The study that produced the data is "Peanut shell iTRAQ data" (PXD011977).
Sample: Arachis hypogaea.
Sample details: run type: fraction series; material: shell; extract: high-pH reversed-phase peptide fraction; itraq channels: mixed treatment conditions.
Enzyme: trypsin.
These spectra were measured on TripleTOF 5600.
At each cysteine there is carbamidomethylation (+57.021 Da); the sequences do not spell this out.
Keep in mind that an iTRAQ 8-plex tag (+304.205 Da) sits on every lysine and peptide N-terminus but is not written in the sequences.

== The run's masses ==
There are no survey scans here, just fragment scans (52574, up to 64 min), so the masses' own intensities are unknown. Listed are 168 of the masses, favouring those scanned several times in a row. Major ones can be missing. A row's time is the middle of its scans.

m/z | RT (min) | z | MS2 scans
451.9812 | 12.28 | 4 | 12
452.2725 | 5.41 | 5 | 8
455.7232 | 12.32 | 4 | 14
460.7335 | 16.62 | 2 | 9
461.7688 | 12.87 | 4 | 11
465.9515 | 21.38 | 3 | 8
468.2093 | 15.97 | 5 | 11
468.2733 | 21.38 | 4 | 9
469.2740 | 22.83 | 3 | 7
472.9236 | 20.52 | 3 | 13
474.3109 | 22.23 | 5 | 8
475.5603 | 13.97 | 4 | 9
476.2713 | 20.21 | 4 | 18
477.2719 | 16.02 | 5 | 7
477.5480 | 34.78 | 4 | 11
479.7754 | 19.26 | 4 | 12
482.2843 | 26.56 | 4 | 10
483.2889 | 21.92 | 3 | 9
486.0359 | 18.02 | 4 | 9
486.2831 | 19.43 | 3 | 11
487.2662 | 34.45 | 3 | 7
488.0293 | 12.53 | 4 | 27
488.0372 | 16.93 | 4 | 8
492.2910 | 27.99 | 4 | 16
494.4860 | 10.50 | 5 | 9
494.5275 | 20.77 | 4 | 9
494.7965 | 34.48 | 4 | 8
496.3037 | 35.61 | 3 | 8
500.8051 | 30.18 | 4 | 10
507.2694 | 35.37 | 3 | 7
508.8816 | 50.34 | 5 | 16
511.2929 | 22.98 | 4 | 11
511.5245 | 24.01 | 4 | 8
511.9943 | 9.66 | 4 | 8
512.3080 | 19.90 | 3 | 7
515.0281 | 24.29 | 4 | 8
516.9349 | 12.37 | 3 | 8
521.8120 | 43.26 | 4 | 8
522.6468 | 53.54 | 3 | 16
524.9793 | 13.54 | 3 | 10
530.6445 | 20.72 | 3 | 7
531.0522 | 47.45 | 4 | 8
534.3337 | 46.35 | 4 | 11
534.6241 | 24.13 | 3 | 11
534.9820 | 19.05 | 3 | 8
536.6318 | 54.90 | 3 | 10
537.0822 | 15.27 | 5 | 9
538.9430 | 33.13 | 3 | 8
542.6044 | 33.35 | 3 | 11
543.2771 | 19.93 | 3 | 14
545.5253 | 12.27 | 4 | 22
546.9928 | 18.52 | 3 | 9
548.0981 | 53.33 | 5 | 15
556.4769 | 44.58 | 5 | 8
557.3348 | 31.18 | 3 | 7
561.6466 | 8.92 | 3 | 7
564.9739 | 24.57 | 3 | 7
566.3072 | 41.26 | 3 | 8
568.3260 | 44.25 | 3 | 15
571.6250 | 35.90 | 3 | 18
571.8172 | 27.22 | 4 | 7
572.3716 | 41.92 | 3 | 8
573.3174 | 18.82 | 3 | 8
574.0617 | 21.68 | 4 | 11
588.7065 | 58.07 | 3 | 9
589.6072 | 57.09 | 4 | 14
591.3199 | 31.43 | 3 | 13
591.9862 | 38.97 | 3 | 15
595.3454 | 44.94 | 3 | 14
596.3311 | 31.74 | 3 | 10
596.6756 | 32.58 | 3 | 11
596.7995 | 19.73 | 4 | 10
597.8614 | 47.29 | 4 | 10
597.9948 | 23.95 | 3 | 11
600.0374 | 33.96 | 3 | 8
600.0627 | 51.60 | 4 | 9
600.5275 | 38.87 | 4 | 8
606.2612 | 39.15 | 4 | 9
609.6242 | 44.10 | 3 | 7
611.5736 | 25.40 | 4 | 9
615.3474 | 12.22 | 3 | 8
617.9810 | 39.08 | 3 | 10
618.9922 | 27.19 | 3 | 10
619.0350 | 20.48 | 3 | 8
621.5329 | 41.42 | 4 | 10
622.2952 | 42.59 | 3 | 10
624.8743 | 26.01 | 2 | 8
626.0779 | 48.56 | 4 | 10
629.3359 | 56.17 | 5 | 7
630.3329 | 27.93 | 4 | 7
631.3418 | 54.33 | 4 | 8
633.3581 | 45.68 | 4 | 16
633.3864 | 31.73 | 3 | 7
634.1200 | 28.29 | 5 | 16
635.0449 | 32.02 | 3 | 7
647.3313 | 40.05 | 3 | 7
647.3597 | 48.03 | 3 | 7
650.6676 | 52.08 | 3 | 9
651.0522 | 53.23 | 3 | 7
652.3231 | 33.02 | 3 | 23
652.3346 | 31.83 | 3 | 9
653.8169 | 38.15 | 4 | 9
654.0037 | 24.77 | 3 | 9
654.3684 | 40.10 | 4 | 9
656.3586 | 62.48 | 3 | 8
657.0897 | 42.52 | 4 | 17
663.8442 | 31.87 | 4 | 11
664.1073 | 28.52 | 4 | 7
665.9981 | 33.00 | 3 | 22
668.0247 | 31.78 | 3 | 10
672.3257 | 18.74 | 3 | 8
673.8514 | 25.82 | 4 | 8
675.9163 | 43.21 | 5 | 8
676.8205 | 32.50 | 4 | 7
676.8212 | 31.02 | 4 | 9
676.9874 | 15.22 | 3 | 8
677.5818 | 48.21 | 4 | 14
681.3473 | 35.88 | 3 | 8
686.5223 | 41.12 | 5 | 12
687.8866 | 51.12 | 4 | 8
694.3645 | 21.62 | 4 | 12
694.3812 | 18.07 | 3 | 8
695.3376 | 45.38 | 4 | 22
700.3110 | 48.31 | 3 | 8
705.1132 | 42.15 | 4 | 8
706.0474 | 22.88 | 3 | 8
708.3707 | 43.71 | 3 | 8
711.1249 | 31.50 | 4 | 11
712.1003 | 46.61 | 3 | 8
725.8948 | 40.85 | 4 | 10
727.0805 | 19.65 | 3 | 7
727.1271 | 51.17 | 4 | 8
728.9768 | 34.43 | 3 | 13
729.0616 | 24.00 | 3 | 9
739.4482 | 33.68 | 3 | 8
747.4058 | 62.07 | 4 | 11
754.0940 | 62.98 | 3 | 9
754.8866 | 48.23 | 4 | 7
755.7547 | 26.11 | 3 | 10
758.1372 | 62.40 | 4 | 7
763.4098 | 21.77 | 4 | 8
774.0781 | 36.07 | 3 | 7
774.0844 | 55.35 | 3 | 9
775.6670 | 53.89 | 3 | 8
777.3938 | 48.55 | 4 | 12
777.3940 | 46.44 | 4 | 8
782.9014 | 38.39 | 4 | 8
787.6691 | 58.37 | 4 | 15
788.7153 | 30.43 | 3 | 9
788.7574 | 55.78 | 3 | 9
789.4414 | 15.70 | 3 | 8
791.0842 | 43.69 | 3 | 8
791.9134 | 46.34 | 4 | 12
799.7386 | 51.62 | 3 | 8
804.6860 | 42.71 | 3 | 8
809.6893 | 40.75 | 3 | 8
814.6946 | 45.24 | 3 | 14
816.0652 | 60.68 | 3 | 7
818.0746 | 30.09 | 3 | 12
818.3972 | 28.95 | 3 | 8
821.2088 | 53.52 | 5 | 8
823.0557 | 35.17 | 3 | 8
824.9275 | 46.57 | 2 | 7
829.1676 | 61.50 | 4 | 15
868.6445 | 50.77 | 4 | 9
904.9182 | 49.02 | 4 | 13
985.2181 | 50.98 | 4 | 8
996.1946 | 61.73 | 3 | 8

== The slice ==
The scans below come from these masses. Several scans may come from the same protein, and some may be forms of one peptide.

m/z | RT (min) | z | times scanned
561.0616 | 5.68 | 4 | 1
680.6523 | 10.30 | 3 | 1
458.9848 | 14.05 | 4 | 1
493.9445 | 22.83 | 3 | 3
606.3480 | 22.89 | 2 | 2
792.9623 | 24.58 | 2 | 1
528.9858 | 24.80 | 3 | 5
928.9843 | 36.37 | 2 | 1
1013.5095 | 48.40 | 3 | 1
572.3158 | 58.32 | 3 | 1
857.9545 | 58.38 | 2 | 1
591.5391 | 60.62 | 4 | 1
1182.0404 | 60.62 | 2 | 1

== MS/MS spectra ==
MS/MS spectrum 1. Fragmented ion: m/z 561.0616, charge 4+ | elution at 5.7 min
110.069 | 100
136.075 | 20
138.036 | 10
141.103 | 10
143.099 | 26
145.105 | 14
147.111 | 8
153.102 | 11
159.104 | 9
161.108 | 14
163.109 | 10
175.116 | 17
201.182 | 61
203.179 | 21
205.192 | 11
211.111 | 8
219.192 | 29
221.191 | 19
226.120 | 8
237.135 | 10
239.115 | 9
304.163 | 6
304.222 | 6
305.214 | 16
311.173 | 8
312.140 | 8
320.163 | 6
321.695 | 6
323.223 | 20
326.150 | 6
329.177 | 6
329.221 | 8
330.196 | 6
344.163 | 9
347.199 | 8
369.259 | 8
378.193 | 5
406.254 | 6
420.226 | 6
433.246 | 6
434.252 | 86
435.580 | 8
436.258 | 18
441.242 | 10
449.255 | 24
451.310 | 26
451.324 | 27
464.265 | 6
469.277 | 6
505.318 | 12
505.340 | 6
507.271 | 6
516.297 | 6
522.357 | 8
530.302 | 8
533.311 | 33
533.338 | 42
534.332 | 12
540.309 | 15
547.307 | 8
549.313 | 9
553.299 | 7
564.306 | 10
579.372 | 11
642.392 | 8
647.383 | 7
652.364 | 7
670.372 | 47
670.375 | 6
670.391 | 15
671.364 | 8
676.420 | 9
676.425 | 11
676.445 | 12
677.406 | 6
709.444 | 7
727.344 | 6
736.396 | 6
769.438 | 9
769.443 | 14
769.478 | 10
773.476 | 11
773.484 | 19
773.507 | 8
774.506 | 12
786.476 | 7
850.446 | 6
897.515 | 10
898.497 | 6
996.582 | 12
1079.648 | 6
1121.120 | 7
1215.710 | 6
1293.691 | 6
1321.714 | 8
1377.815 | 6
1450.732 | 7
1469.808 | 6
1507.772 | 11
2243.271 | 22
Candidates:
* EVHVQVTHSM[Oxidation]PPQK - almost certain, 99%
From: Acyl-[acyl-carrier-protein] desaturase (SAD1-1, E9JSA8)
Labelled peaks: 110.069 imm(H) | 406.254 a1 | 434.252 b1 | 441.242 b9^3+ | 449.255 b5^2+ | 451.324 y1 | 505.318 a2 | 533.311 b2 | 540.309 b7-H2O^2+ | 549.313 b7^2+ | 579.372 y2 | 642.392 a3 | 652.364 b3-H2O | 670.375 b3 | 676.425 y3 | 769.443 b4 | 773.484 y4 | 897.515 b5 | 996.582 b6 | 1321.714 b9 | 1450.732 b10-H2O

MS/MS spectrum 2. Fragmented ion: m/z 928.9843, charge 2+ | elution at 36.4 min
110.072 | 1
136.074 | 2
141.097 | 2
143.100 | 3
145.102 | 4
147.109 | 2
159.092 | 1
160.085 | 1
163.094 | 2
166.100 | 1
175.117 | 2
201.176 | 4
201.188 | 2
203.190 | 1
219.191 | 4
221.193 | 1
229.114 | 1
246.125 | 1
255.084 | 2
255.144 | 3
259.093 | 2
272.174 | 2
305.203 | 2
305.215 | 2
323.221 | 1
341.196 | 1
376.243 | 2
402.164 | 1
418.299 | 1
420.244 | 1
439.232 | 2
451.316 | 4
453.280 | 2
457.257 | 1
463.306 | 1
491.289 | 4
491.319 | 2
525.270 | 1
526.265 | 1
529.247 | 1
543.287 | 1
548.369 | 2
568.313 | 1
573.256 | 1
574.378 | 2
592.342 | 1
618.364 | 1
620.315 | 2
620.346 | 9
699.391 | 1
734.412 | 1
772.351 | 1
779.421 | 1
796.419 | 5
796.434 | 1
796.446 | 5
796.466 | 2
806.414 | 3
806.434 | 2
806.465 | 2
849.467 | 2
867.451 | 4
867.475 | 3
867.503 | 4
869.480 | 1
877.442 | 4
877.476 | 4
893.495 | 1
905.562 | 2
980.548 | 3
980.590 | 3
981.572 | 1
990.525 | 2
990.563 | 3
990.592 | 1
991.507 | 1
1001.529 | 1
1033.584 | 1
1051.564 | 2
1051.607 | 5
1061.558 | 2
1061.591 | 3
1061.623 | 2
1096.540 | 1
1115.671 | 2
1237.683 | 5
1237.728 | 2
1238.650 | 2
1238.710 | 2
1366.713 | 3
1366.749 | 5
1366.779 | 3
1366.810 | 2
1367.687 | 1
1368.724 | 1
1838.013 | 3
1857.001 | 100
Candidates:
* WEWAIAPGVSPSPR - almost certain, 99%
From: Serine/threonine-protein phosphatase (Ahy_B08g093826, A0A444Y729)
Labelled peaks: 159.092 imm(W) | 175.117 y1 | 255.144 y2-NH3 | 272.174 y2 | 305.215 intact tag | 341.196 y3-H2O | 439.232 y4-NH3 | 463.306 a1 | 491.289 b1 | 525.270 y5-H2O | 526.265 y5-NH3 | 543.287 y5 | 592.342 a2 | 620.346 b2 | 699.391 y7 | 796.434 y8 | 806.414 b3 | 849.467 y9-H2O | 867.475 y9 | 877.442 b4 | 980.548 y10 | 990.525 b5 | 1033.584 y11-H2O | 1051.607 y11 | 1061.558 b6 | 1237.683 y12 | 1366.713 y13 | 1857.001 prec

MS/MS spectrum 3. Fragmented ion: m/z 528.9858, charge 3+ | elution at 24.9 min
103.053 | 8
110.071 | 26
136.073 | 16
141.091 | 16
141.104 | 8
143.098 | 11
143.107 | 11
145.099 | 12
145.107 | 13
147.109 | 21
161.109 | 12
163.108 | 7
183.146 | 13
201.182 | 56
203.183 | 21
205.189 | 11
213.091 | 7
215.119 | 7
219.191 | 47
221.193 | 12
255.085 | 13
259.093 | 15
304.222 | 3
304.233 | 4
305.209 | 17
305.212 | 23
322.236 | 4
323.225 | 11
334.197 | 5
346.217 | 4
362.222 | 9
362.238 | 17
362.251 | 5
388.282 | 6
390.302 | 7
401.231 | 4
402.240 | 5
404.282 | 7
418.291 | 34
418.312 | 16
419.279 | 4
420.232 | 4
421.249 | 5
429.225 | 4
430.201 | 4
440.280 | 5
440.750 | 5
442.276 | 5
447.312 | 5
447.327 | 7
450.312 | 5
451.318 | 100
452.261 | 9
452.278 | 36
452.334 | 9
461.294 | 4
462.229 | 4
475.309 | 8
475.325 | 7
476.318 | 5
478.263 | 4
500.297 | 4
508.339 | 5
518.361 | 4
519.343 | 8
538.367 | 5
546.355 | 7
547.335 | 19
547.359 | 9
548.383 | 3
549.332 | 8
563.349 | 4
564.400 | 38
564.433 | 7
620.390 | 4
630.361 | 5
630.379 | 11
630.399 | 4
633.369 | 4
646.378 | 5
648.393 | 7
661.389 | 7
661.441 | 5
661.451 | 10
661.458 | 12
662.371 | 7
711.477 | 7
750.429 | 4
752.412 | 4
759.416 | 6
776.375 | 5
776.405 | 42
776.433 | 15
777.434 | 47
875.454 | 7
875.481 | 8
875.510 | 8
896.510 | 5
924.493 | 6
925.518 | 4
Candidates:
* IETEFPIK - almost certain, 99%
From: Bet v I/Major latex protein domain-containing protein (Ahy_A09g045792, A0A445BN93)
Labelled peaks: 305.212 intact tag | 390.302 a1 | 418.291 b1 | 451.318 y1 | 519.343 a2 | 547.335 b2 | 564.400 y2 | 620.390 a3 | 630.379 b3-H2O | 648.393 b3 | 661.458 y3 | 759.416 b4-H2O | 777.434 b4 | 924.493 b5

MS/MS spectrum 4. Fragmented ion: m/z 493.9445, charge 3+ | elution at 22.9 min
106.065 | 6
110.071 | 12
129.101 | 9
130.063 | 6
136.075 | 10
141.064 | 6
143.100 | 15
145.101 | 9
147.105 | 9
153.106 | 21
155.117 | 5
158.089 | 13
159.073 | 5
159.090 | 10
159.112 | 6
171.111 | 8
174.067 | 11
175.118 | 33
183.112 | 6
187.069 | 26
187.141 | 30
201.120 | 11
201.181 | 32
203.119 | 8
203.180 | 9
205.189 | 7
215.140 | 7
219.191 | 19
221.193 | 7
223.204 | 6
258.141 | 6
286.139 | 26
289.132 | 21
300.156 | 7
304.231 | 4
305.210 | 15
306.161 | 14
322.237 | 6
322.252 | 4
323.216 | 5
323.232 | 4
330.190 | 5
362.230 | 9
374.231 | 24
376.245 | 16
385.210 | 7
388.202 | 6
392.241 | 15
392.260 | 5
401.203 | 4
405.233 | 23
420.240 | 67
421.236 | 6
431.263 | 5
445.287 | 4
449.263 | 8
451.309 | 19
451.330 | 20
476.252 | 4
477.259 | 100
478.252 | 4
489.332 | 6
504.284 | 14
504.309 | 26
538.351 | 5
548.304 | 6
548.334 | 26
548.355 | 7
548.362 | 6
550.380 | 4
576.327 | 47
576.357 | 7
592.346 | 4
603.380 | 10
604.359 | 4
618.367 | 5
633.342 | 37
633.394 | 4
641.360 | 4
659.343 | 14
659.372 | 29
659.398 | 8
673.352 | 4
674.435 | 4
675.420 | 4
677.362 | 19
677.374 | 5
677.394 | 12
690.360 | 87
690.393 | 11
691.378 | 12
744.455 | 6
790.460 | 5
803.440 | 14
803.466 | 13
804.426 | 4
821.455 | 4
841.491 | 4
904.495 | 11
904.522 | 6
Candidates:
* DGVTLGEVVMR - almost certain, 99%
From: Acyl-activating enzyme 5, peroxisomal (Ahy_A07g032342, A0A445C6T5)
Labelled peaks: 158.089 y1-NH3 | 171.111 internal LG | 175.118 y1 | 203.119 y3^2+ | 215.140 internal TL | 286.139 internal GEV | 289.132 y2-NH3 | 300.156 internal LGE | 305.210 intact tag | 306.161 y2 | 385.210 internal GEVV | 388.202 y3-NH3 | 392.241 a1 | 401.203 internal TLGE | 405.233 y3 | 420.240 b1 | 449.263 a2 | 477.259 b2 | 548.334 a3 | 576.327 b3 | 633.342 y5 | 659.372 b4-H2O | 677.374 b4 | 690.360 y6 | 790.460 b5 | 803.440 y7 | 904.495 y8

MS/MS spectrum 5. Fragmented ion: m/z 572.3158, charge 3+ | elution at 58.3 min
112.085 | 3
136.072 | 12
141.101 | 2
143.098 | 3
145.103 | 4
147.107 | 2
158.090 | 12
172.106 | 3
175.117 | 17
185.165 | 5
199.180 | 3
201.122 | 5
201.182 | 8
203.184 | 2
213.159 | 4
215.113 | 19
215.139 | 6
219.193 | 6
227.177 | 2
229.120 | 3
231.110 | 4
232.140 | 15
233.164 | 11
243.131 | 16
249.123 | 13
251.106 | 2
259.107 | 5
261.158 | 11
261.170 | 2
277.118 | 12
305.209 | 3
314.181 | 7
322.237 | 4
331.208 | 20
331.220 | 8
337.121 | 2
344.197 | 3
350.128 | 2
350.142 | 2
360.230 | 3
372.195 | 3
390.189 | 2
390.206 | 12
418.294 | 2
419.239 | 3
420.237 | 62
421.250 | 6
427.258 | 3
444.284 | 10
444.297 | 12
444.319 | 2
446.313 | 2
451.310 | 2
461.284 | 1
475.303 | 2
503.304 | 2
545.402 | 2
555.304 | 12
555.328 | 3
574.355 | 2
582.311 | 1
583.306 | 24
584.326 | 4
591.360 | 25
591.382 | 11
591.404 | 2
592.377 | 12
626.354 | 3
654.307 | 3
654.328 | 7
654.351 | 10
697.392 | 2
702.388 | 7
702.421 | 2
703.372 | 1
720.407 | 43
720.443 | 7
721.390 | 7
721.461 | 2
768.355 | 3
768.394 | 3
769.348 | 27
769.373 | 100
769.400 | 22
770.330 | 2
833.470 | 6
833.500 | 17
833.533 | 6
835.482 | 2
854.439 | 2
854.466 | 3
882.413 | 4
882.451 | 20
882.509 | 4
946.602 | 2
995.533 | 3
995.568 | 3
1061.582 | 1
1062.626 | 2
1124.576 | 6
Candidates:
* DYADILEFLVGR - almost certain, 99%
From: Acyl-[acyl-carrier-protein] desaturase (SAD1-1, E9JSA8)
Labelled peaks: 158.090 y1-NH3 | 175.117 y1 | 185.165 internal LV-CO | 199.180 internal IL-CO | 213.159 internal LV | 215.113 y2-NH3 | 215.139 internal LE-CO | 227.177 internal IL | 232.140 y2 | 233.164 internal FL-CO | 243.131 internal LE | 249.123 internal EF-CO | 259.107 internal EF-H2O | 261.158 internal FL | 277.118 internal EF | 314.181 y3-NH3 | 331.208 y3 | 360.230 internal FLV | 420.237 b1 | 427.258 y4-NH3 | 444.297 y4 | 555.304 a2 | 583.306 b2 | 591.360 y5 | 626.354 a3 | 654.351 b3 | 702.388 y6-H2O | 703.372 y6-NH3 | 720.407 y6 | 769.373 b4 | 833.500 y7 | 882.451 b5 | 995.533 b6 | 1061.582 y9 | 1124.576 b7

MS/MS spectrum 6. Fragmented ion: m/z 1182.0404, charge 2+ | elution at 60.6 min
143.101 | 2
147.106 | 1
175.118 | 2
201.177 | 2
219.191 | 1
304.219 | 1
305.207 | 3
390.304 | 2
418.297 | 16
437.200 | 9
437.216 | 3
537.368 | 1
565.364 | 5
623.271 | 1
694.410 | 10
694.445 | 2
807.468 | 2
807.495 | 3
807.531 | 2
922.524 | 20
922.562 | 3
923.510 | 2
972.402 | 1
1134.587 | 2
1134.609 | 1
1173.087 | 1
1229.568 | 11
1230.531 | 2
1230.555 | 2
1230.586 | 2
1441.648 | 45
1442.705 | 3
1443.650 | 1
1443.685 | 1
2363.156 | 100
Candidates:
* LFEIDPDGTVMAFADMMR - almost certain, 99%
From: Acyl-[acyl-carrier-protein] desaturase (SAD1-1, E9JSA8)
Labelled peaks: 175.118 y1 | 390.304 a1 | 418.297 b1 | 437.200 y3 | 537.368 a2 | 565.364 b2 | 623.271 y5 | 694.410 b3 | 807.495 b4 | 922.524 b5 | 972.402 y8 | 1134.609 b7 | 1173.087 prec-H2O^2+ | 1229.568 y11 | 1441.648 y13 | 2363.156 prec

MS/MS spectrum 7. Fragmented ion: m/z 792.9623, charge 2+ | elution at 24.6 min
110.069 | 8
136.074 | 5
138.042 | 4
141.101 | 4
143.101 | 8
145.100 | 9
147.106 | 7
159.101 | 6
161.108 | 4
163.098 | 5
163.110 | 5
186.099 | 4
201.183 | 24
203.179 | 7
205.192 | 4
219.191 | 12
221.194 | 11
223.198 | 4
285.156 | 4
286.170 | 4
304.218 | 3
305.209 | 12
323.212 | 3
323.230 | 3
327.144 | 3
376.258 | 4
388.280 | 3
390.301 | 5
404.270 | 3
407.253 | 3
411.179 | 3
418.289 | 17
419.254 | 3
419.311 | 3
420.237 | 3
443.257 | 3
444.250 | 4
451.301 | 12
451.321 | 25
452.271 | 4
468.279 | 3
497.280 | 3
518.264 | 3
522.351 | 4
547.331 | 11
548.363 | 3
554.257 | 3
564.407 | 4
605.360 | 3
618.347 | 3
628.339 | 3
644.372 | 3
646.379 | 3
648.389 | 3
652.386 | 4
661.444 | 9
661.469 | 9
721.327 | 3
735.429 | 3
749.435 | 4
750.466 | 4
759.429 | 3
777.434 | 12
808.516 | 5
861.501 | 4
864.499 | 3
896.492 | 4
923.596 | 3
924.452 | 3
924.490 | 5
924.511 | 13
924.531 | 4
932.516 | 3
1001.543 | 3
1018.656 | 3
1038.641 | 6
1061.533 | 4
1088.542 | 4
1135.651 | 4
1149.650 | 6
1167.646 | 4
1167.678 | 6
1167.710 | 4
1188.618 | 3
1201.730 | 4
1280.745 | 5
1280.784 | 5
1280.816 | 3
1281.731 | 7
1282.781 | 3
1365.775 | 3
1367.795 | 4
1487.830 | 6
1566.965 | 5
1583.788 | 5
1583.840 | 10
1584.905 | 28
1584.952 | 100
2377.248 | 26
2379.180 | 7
The same neutral mass as scan 3, at another charge and at about the same time. The peaks in common include that scan's b1, b2, b3, b4, b5, y1, y2 and y3.
Candidates:
* IETEFPIK - almost certain, 99%
From: Bet v I/Major latex protein domain-containing protein (Ahy_A09g045792, A0A445BN93)
Labelled peaks: 305.209 intact tag | 390.301 a1 | 418.289 b1 | 451.321 y1 | 547.331 b2 | 564.407 y2 | 648.389 b3 | 661.444 y3 | 759.429 b4-H2O | 777.434 b4 | 808.516 y4 | 896.492 a5 | 924.490 b5 | 1149.650 y7-H2O | 1167.646 y7

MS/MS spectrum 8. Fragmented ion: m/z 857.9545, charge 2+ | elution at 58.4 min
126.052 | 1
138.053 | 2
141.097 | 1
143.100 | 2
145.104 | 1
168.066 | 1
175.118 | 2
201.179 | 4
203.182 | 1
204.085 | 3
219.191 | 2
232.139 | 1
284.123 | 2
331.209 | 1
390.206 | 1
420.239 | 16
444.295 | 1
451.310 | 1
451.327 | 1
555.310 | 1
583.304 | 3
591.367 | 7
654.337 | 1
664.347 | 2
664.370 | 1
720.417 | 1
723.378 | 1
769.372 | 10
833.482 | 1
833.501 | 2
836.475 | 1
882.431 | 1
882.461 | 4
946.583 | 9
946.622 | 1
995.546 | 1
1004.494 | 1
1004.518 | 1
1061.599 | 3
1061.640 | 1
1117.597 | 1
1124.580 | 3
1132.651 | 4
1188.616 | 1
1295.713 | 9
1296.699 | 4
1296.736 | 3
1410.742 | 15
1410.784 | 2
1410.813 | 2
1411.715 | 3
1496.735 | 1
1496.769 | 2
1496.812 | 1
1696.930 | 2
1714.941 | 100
The same neutral mass as scan 5, in a different charge state and at about the same time. Shared peaks include scan 5's y1, y2, y3, y4, y5, y6, y7 and y9.
Candidates:
* DYADILEFLVGR - almost certain, 99%
From: Acyl-[acyl-carrier-protein] desaturase (SAD1-1, E9JSA8)
Labelled peaks: 175.118 y1 | 232.139 y2 | 331.209 y3 | 390.206 internal LEF | 420.239 b1 | 444.295 y4 | 555.310 a2 | 583.304 b2 | 591.367 y5 | 654.337 b3 | 720.417 y6 | 769.372 b4 | 833.482 y7 | 882.461 b5 | 946.583 y8 | 995.546 b6 | 1061.599 y9 | 1124.580 b7 | 1132.651 y10 | 1295.713 y11 | 1714.941 prec

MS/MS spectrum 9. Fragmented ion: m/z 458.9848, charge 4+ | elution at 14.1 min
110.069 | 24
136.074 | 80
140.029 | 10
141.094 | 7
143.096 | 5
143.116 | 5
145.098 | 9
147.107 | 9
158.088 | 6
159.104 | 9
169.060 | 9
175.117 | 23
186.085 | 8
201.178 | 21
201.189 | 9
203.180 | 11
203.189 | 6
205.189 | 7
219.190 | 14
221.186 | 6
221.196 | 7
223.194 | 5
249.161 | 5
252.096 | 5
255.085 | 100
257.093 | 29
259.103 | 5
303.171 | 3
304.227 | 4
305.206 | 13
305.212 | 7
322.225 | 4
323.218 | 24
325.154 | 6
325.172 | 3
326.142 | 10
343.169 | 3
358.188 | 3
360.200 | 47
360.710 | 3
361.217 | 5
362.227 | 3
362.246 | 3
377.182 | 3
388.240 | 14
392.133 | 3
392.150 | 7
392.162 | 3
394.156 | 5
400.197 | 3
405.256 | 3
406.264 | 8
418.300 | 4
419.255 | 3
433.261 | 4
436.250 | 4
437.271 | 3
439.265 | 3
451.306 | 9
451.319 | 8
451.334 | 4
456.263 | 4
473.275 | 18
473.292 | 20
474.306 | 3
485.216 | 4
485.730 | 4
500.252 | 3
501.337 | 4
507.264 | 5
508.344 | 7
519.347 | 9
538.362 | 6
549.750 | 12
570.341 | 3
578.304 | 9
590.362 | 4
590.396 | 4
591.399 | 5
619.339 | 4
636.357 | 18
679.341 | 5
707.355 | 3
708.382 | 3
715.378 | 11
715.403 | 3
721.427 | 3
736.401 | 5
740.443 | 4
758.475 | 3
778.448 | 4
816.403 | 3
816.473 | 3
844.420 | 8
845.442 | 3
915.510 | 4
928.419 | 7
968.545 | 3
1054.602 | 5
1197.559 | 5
Candidates:
* DSAEVTYVSTDSVR - highly likely, 90%
From: Erythronate-4-phosphate dehydrogenase family protein (Ahy_A02g009859, A0A445EID5)
Labelled peaks: 136.074 imm(Y) | 158.088 y1-NH3 | 175.117 y1 | 305.212 intact tag | 361.217 y3 | 507.264 b2 | 578.304 b3 | 707.355 b4

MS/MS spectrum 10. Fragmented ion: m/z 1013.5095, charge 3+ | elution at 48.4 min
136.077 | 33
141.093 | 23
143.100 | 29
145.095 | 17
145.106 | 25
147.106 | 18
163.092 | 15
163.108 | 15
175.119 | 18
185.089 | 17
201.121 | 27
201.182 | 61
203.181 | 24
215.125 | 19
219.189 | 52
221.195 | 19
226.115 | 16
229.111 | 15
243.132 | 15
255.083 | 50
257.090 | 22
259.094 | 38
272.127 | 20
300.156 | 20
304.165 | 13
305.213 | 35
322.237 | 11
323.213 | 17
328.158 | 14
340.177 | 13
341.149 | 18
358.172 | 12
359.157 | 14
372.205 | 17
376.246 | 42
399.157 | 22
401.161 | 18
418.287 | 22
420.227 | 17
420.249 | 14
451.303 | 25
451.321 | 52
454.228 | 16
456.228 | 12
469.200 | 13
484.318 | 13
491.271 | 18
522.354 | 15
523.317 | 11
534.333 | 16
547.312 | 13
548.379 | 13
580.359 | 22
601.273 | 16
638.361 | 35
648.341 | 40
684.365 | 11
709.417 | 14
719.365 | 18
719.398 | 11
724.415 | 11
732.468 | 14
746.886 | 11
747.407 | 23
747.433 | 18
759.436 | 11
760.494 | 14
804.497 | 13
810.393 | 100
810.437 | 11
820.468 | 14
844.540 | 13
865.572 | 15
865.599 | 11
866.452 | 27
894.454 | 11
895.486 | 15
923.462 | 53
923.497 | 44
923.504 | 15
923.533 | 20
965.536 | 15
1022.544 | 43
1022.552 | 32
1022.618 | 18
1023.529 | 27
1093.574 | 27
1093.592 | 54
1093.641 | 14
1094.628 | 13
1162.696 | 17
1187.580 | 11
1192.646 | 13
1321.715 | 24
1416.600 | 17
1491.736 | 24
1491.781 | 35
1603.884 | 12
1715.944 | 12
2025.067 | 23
Candidates:
* AFDGDIVAVELLPQDQWQEEK - almost certain, 99%
From: Uncharacterized protein (Ahy_A01g003836, A0A445EU15)
Labelled peaks: 300.156 internal AVE | 305.213 intact tag | 376.246 b1 | 451.321 y1 | 454.228 internal LPQD | 469.200 internal PQDQ | 523.317 b2 | 580.359 y2 | 709.417 y3 | 810.393 b5 | 895.486 a6 | 923.462 b6 | 1022.544 b7 | 1023.529 y5 | 1093.592 b8 | 1192.646 b9 | 1321.715 b10 | 1491.736 y9

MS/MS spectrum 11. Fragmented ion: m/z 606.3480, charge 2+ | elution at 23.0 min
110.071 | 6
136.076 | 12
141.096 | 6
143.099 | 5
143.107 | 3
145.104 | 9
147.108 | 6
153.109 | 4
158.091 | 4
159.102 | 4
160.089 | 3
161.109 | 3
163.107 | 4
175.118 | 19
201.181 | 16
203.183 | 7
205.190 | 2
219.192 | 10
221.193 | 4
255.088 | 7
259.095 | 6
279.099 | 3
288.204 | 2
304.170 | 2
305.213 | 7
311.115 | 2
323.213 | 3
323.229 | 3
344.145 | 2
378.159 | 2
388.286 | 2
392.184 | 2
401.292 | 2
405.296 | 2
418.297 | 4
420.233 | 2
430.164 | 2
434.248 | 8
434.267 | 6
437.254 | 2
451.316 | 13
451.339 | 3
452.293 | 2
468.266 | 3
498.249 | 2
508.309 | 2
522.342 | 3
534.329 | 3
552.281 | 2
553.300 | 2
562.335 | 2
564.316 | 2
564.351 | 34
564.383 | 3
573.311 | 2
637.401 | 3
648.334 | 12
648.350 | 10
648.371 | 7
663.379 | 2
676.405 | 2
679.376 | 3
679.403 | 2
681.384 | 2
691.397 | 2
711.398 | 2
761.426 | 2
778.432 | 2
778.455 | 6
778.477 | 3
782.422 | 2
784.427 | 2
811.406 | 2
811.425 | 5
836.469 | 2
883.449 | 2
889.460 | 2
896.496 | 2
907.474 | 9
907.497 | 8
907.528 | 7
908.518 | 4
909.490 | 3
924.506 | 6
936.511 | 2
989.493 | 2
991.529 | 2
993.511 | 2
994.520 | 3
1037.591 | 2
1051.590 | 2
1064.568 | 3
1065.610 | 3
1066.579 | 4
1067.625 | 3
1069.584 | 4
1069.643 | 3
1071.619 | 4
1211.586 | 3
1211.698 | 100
Candidates:
* EVDYLLR - almost certain, 99%
From: Ribulose bisphosphate carboxylase small subunit, chloroplastic (RBCS, T2BAU5)
Labelled peaks: 136.076 imm(Y) | 158.091 y1-NH3 | 175.118 y1 | 288.204 y2 | 305.213 intact tag | 392.184 internal DYL | 401.292 y3 | 434.248 b1 | 564.351 y4 | 648.350 b3 | 679.376 y5 | 761.426 y6-NH3 | 778.455 y6 | 811.406 b4 | 924.506 b5 | 1037.591 b6 | 1211.698 prec

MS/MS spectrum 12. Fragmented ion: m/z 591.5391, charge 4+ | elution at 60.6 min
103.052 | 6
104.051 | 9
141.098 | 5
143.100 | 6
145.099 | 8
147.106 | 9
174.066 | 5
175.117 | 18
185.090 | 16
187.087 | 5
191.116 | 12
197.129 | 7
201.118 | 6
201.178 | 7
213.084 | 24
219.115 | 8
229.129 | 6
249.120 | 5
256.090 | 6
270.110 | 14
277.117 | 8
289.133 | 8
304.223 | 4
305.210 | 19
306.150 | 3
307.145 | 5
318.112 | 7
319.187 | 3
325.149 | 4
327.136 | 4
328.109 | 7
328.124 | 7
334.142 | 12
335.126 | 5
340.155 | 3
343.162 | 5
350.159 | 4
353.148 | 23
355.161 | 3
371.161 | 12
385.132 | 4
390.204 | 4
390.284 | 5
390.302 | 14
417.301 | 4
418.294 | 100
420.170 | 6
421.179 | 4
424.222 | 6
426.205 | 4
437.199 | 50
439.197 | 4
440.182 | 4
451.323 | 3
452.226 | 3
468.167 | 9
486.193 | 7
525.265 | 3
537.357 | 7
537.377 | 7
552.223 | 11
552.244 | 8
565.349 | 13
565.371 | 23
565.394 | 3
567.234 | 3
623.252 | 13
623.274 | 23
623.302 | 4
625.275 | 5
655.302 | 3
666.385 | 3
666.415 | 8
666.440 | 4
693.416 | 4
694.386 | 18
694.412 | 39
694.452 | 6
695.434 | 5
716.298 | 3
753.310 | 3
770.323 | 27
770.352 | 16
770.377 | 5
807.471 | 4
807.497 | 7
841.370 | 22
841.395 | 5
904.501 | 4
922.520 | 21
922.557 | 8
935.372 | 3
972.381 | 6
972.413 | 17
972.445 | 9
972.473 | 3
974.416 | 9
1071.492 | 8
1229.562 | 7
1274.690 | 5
Same neutral mass as scan 6, at another charge and at about the same time. Shared peaks include scan 6's b3, b4, b5, y1, y3, y5, y8 and y11.
Candidates:
* LFEIDPDGTVMAFADMMR - almost certain, 99%
From: Acyl-[acyl-carrier-protein] desaturase (SAD1-1, E9JSA8)
Labelled peaks: 104.051 imm(M) | 175.117 y1 | 219.115 internal AF | 270.110 internal PDG | 277.117 internal FE | 289.133 y2-NH3 | 318.112 internal ADM | 334.142 internal FAD | 390.204 internal FEI | 390.302 a1 | 418.294 b1 | 420.170 y3-NH3 | 437.199 y3 | 537.377 a2 | 552.223 y4 | 565.371 b2 | 623.274 y5 | 666.415 a3 | 694.412 b3 | 753.310 y6-NH3 | 770.323 y6 | 807.497 b4 | 841.370 y7 | 904.501 b5-H2O | 922.520 b5 | 972.413 y8 | 1071.492 y9 | 1229.562 y11

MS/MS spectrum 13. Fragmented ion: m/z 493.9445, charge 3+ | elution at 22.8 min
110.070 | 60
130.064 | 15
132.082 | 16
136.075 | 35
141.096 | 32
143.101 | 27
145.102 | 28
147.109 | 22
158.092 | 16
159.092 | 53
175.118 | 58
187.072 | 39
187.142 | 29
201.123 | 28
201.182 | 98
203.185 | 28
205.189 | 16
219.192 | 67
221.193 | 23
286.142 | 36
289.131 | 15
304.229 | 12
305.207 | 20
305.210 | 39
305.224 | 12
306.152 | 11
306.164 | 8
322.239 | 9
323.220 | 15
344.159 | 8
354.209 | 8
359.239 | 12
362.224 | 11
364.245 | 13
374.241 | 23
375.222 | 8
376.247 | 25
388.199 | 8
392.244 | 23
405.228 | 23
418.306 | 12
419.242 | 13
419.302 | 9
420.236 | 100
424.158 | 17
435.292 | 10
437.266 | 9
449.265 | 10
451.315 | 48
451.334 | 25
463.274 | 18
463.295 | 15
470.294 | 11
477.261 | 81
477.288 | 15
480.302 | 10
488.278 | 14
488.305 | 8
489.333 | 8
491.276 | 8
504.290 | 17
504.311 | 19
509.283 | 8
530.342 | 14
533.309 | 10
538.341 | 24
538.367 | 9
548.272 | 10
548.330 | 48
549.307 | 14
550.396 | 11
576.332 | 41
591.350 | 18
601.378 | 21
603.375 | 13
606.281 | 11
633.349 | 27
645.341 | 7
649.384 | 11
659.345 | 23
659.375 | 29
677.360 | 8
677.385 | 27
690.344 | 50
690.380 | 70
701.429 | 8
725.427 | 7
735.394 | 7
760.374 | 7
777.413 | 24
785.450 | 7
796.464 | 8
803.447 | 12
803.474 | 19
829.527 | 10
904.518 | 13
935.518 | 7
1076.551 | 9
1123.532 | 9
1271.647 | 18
Same precursor as scan 4 and at about the same time. Shared peaks include scan 4's b2, b3, b4, y1, y2, y3, y5 and y7.
Candidates:
* DGVTLGEVVMR - almost certain, 99%
From: Acyl-activating enzyme 5, peroxisomal (Ahy_A07g032342, A0A445C6T5)
Labelled peaks: 158.092 y1-NH3 | 175.118 y1 | 286.142 internal GEV | 289.131 y2-NH3 | 306.164 y2 | 388.199 y3-NH3 | 392.244 a1 | 405.228 y3 | 420.236 b1 | 449.265 a2 | 477.261 b2 | 504.290 y4 | 548.330 a3 | 576.332 b3 | 633.349 y5 | 649.384 a4 | 659.375 b4-H2O | 677.385 b4 | 803.447 y7

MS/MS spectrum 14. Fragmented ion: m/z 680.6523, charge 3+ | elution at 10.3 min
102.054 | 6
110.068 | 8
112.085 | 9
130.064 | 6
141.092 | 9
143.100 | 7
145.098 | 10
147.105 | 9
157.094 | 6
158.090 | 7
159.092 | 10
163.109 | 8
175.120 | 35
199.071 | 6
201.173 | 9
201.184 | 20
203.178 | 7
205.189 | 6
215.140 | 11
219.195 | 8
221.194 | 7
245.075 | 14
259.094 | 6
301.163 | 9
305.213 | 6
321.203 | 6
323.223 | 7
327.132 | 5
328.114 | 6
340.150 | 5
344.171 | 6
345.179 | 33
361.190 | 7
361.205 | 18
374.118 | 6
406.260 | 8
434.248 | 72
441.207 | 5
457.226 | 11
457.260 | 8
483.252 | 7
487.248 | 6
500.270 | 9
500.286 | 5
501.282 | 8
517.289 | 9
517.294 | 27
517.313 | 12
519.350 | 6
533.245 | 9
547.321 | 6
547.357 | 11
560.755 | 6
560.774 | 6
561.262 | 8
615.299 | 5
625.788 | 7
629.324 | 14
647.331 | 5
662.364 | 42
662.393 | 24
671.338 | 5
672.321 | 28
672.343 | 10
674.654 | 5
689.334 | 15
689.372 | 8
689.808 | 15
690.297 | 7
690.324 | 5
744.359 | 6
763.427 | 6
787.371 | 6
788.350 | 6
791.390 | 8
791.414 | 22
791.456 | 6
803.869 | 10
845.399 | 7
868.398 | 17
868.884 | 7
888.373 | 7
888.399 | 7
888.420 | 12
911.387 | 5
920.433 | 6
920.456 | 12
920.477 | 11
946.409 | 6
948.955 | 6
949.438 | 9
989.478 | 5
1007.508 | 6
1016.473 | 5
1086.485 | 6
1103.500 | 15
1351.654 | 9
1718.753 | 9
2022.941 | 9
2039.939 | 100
Candidates:
* EIDEESQTDGDRWR - almost certain, 99%
From: Ribulose bisphosphate carboxylase/oxygenase activase, chloroplastic (Ahy_A03g011375, A0A445DQJ5)
Labelled peaks: 102.054 imm(E) | 158.090 y1-NH3 | 159.092 imm(W) | 175.120 y1 | 305.213 intact tag | 344.171 y2-NH3 | 345.179 y5^2+ | 361.205 y2 | 406.260 a1 | 434.248 b1 | 500.270 y3-NH3 | 517.294 y3 | 519.350 a2 | 560.755 y9^2+ | 615.299 y4-NH3 | 662.364 b3 | 671.338 y5-H2O | 672.321 y5-NH3 | 674.654 prec-H2O^3+ | 689.334 y5 | 689.808 y11^2+ | 791.414 b4 | 803.869 y13^2+ | 888.399 y7-NH3 | 920.456 b5 | 989.478 b6-H2O | 1016.473 y8-NH3 | 1103.500 y9-NH3

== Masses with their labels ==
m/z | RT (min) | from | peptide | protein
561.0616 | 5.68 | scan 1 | EVHVQVTHSM[Oxidation]PPQK | SAD1-1
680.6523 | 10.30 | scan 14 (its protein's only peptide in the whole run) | EIDEESQTDGDRWR | Ribulose bisphosphate carboxylase/oxygenase activase, chloroplastic (A0A445DQJ5) (rests on one peptide)
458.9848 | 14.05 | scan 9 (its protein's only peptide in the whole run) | DSAEVTYVSTDSVR | Erythronate-4-phosphate dehydrogenase family protein (A0A445EID5) (rests on one peptide)
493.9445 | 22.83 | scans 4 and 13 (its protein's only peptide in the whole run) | DGVTLGEVVMR | Acyl-activating enzyme 5, peroxisomal (A0A445C6T5) (rests on one peptide)
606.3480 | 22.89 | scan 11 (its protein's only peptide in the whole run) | EVDYLLR | RBCS (rests on one peptide)
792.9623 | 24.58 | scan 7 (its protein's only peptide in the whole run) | IETEFPIK | Bet v I/Major latex protein domain-containing protein (A0A445BN93) (rests on one peptide)
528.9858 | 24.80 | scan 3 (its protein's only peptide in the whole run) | IETEFPIK | Bet v I/Major latex protein domain-containing protein (A0A445BN93) (rests on one peptide)
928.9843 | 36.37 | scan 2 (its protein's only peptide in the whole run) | WEWAIAPGVSPSPR | Serine/threonine-protein phosphatase (A0A444Y729) (rests on one peptide)
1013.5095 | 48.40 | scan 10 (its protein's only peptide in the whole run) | AFDGDIVAVELLPQDQWQEEK | Uncharacterized protein (A0A445EU15) (rests on one peptide)
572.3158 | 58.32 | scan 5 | DYADILEFLVGR | SAD1-1
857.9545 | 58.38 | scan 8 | DYADILEFLVGR | SAD1-1
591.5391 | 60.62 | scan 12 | LFEIDPDGTVMAFADMMR | SAD1-1
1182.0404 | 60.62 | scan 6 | LFEIDPDGTVMAFADMMR | SAD1-1

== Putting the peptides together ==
- Scans 1, 5, 6, 8 and 12: 3 peptides of Acyl-[acyl-carrier-protein] desaturase (SAD1-1, E9JSA8). These scans cover residues 66-79, 286-303 and 339-350 of its 406 residues.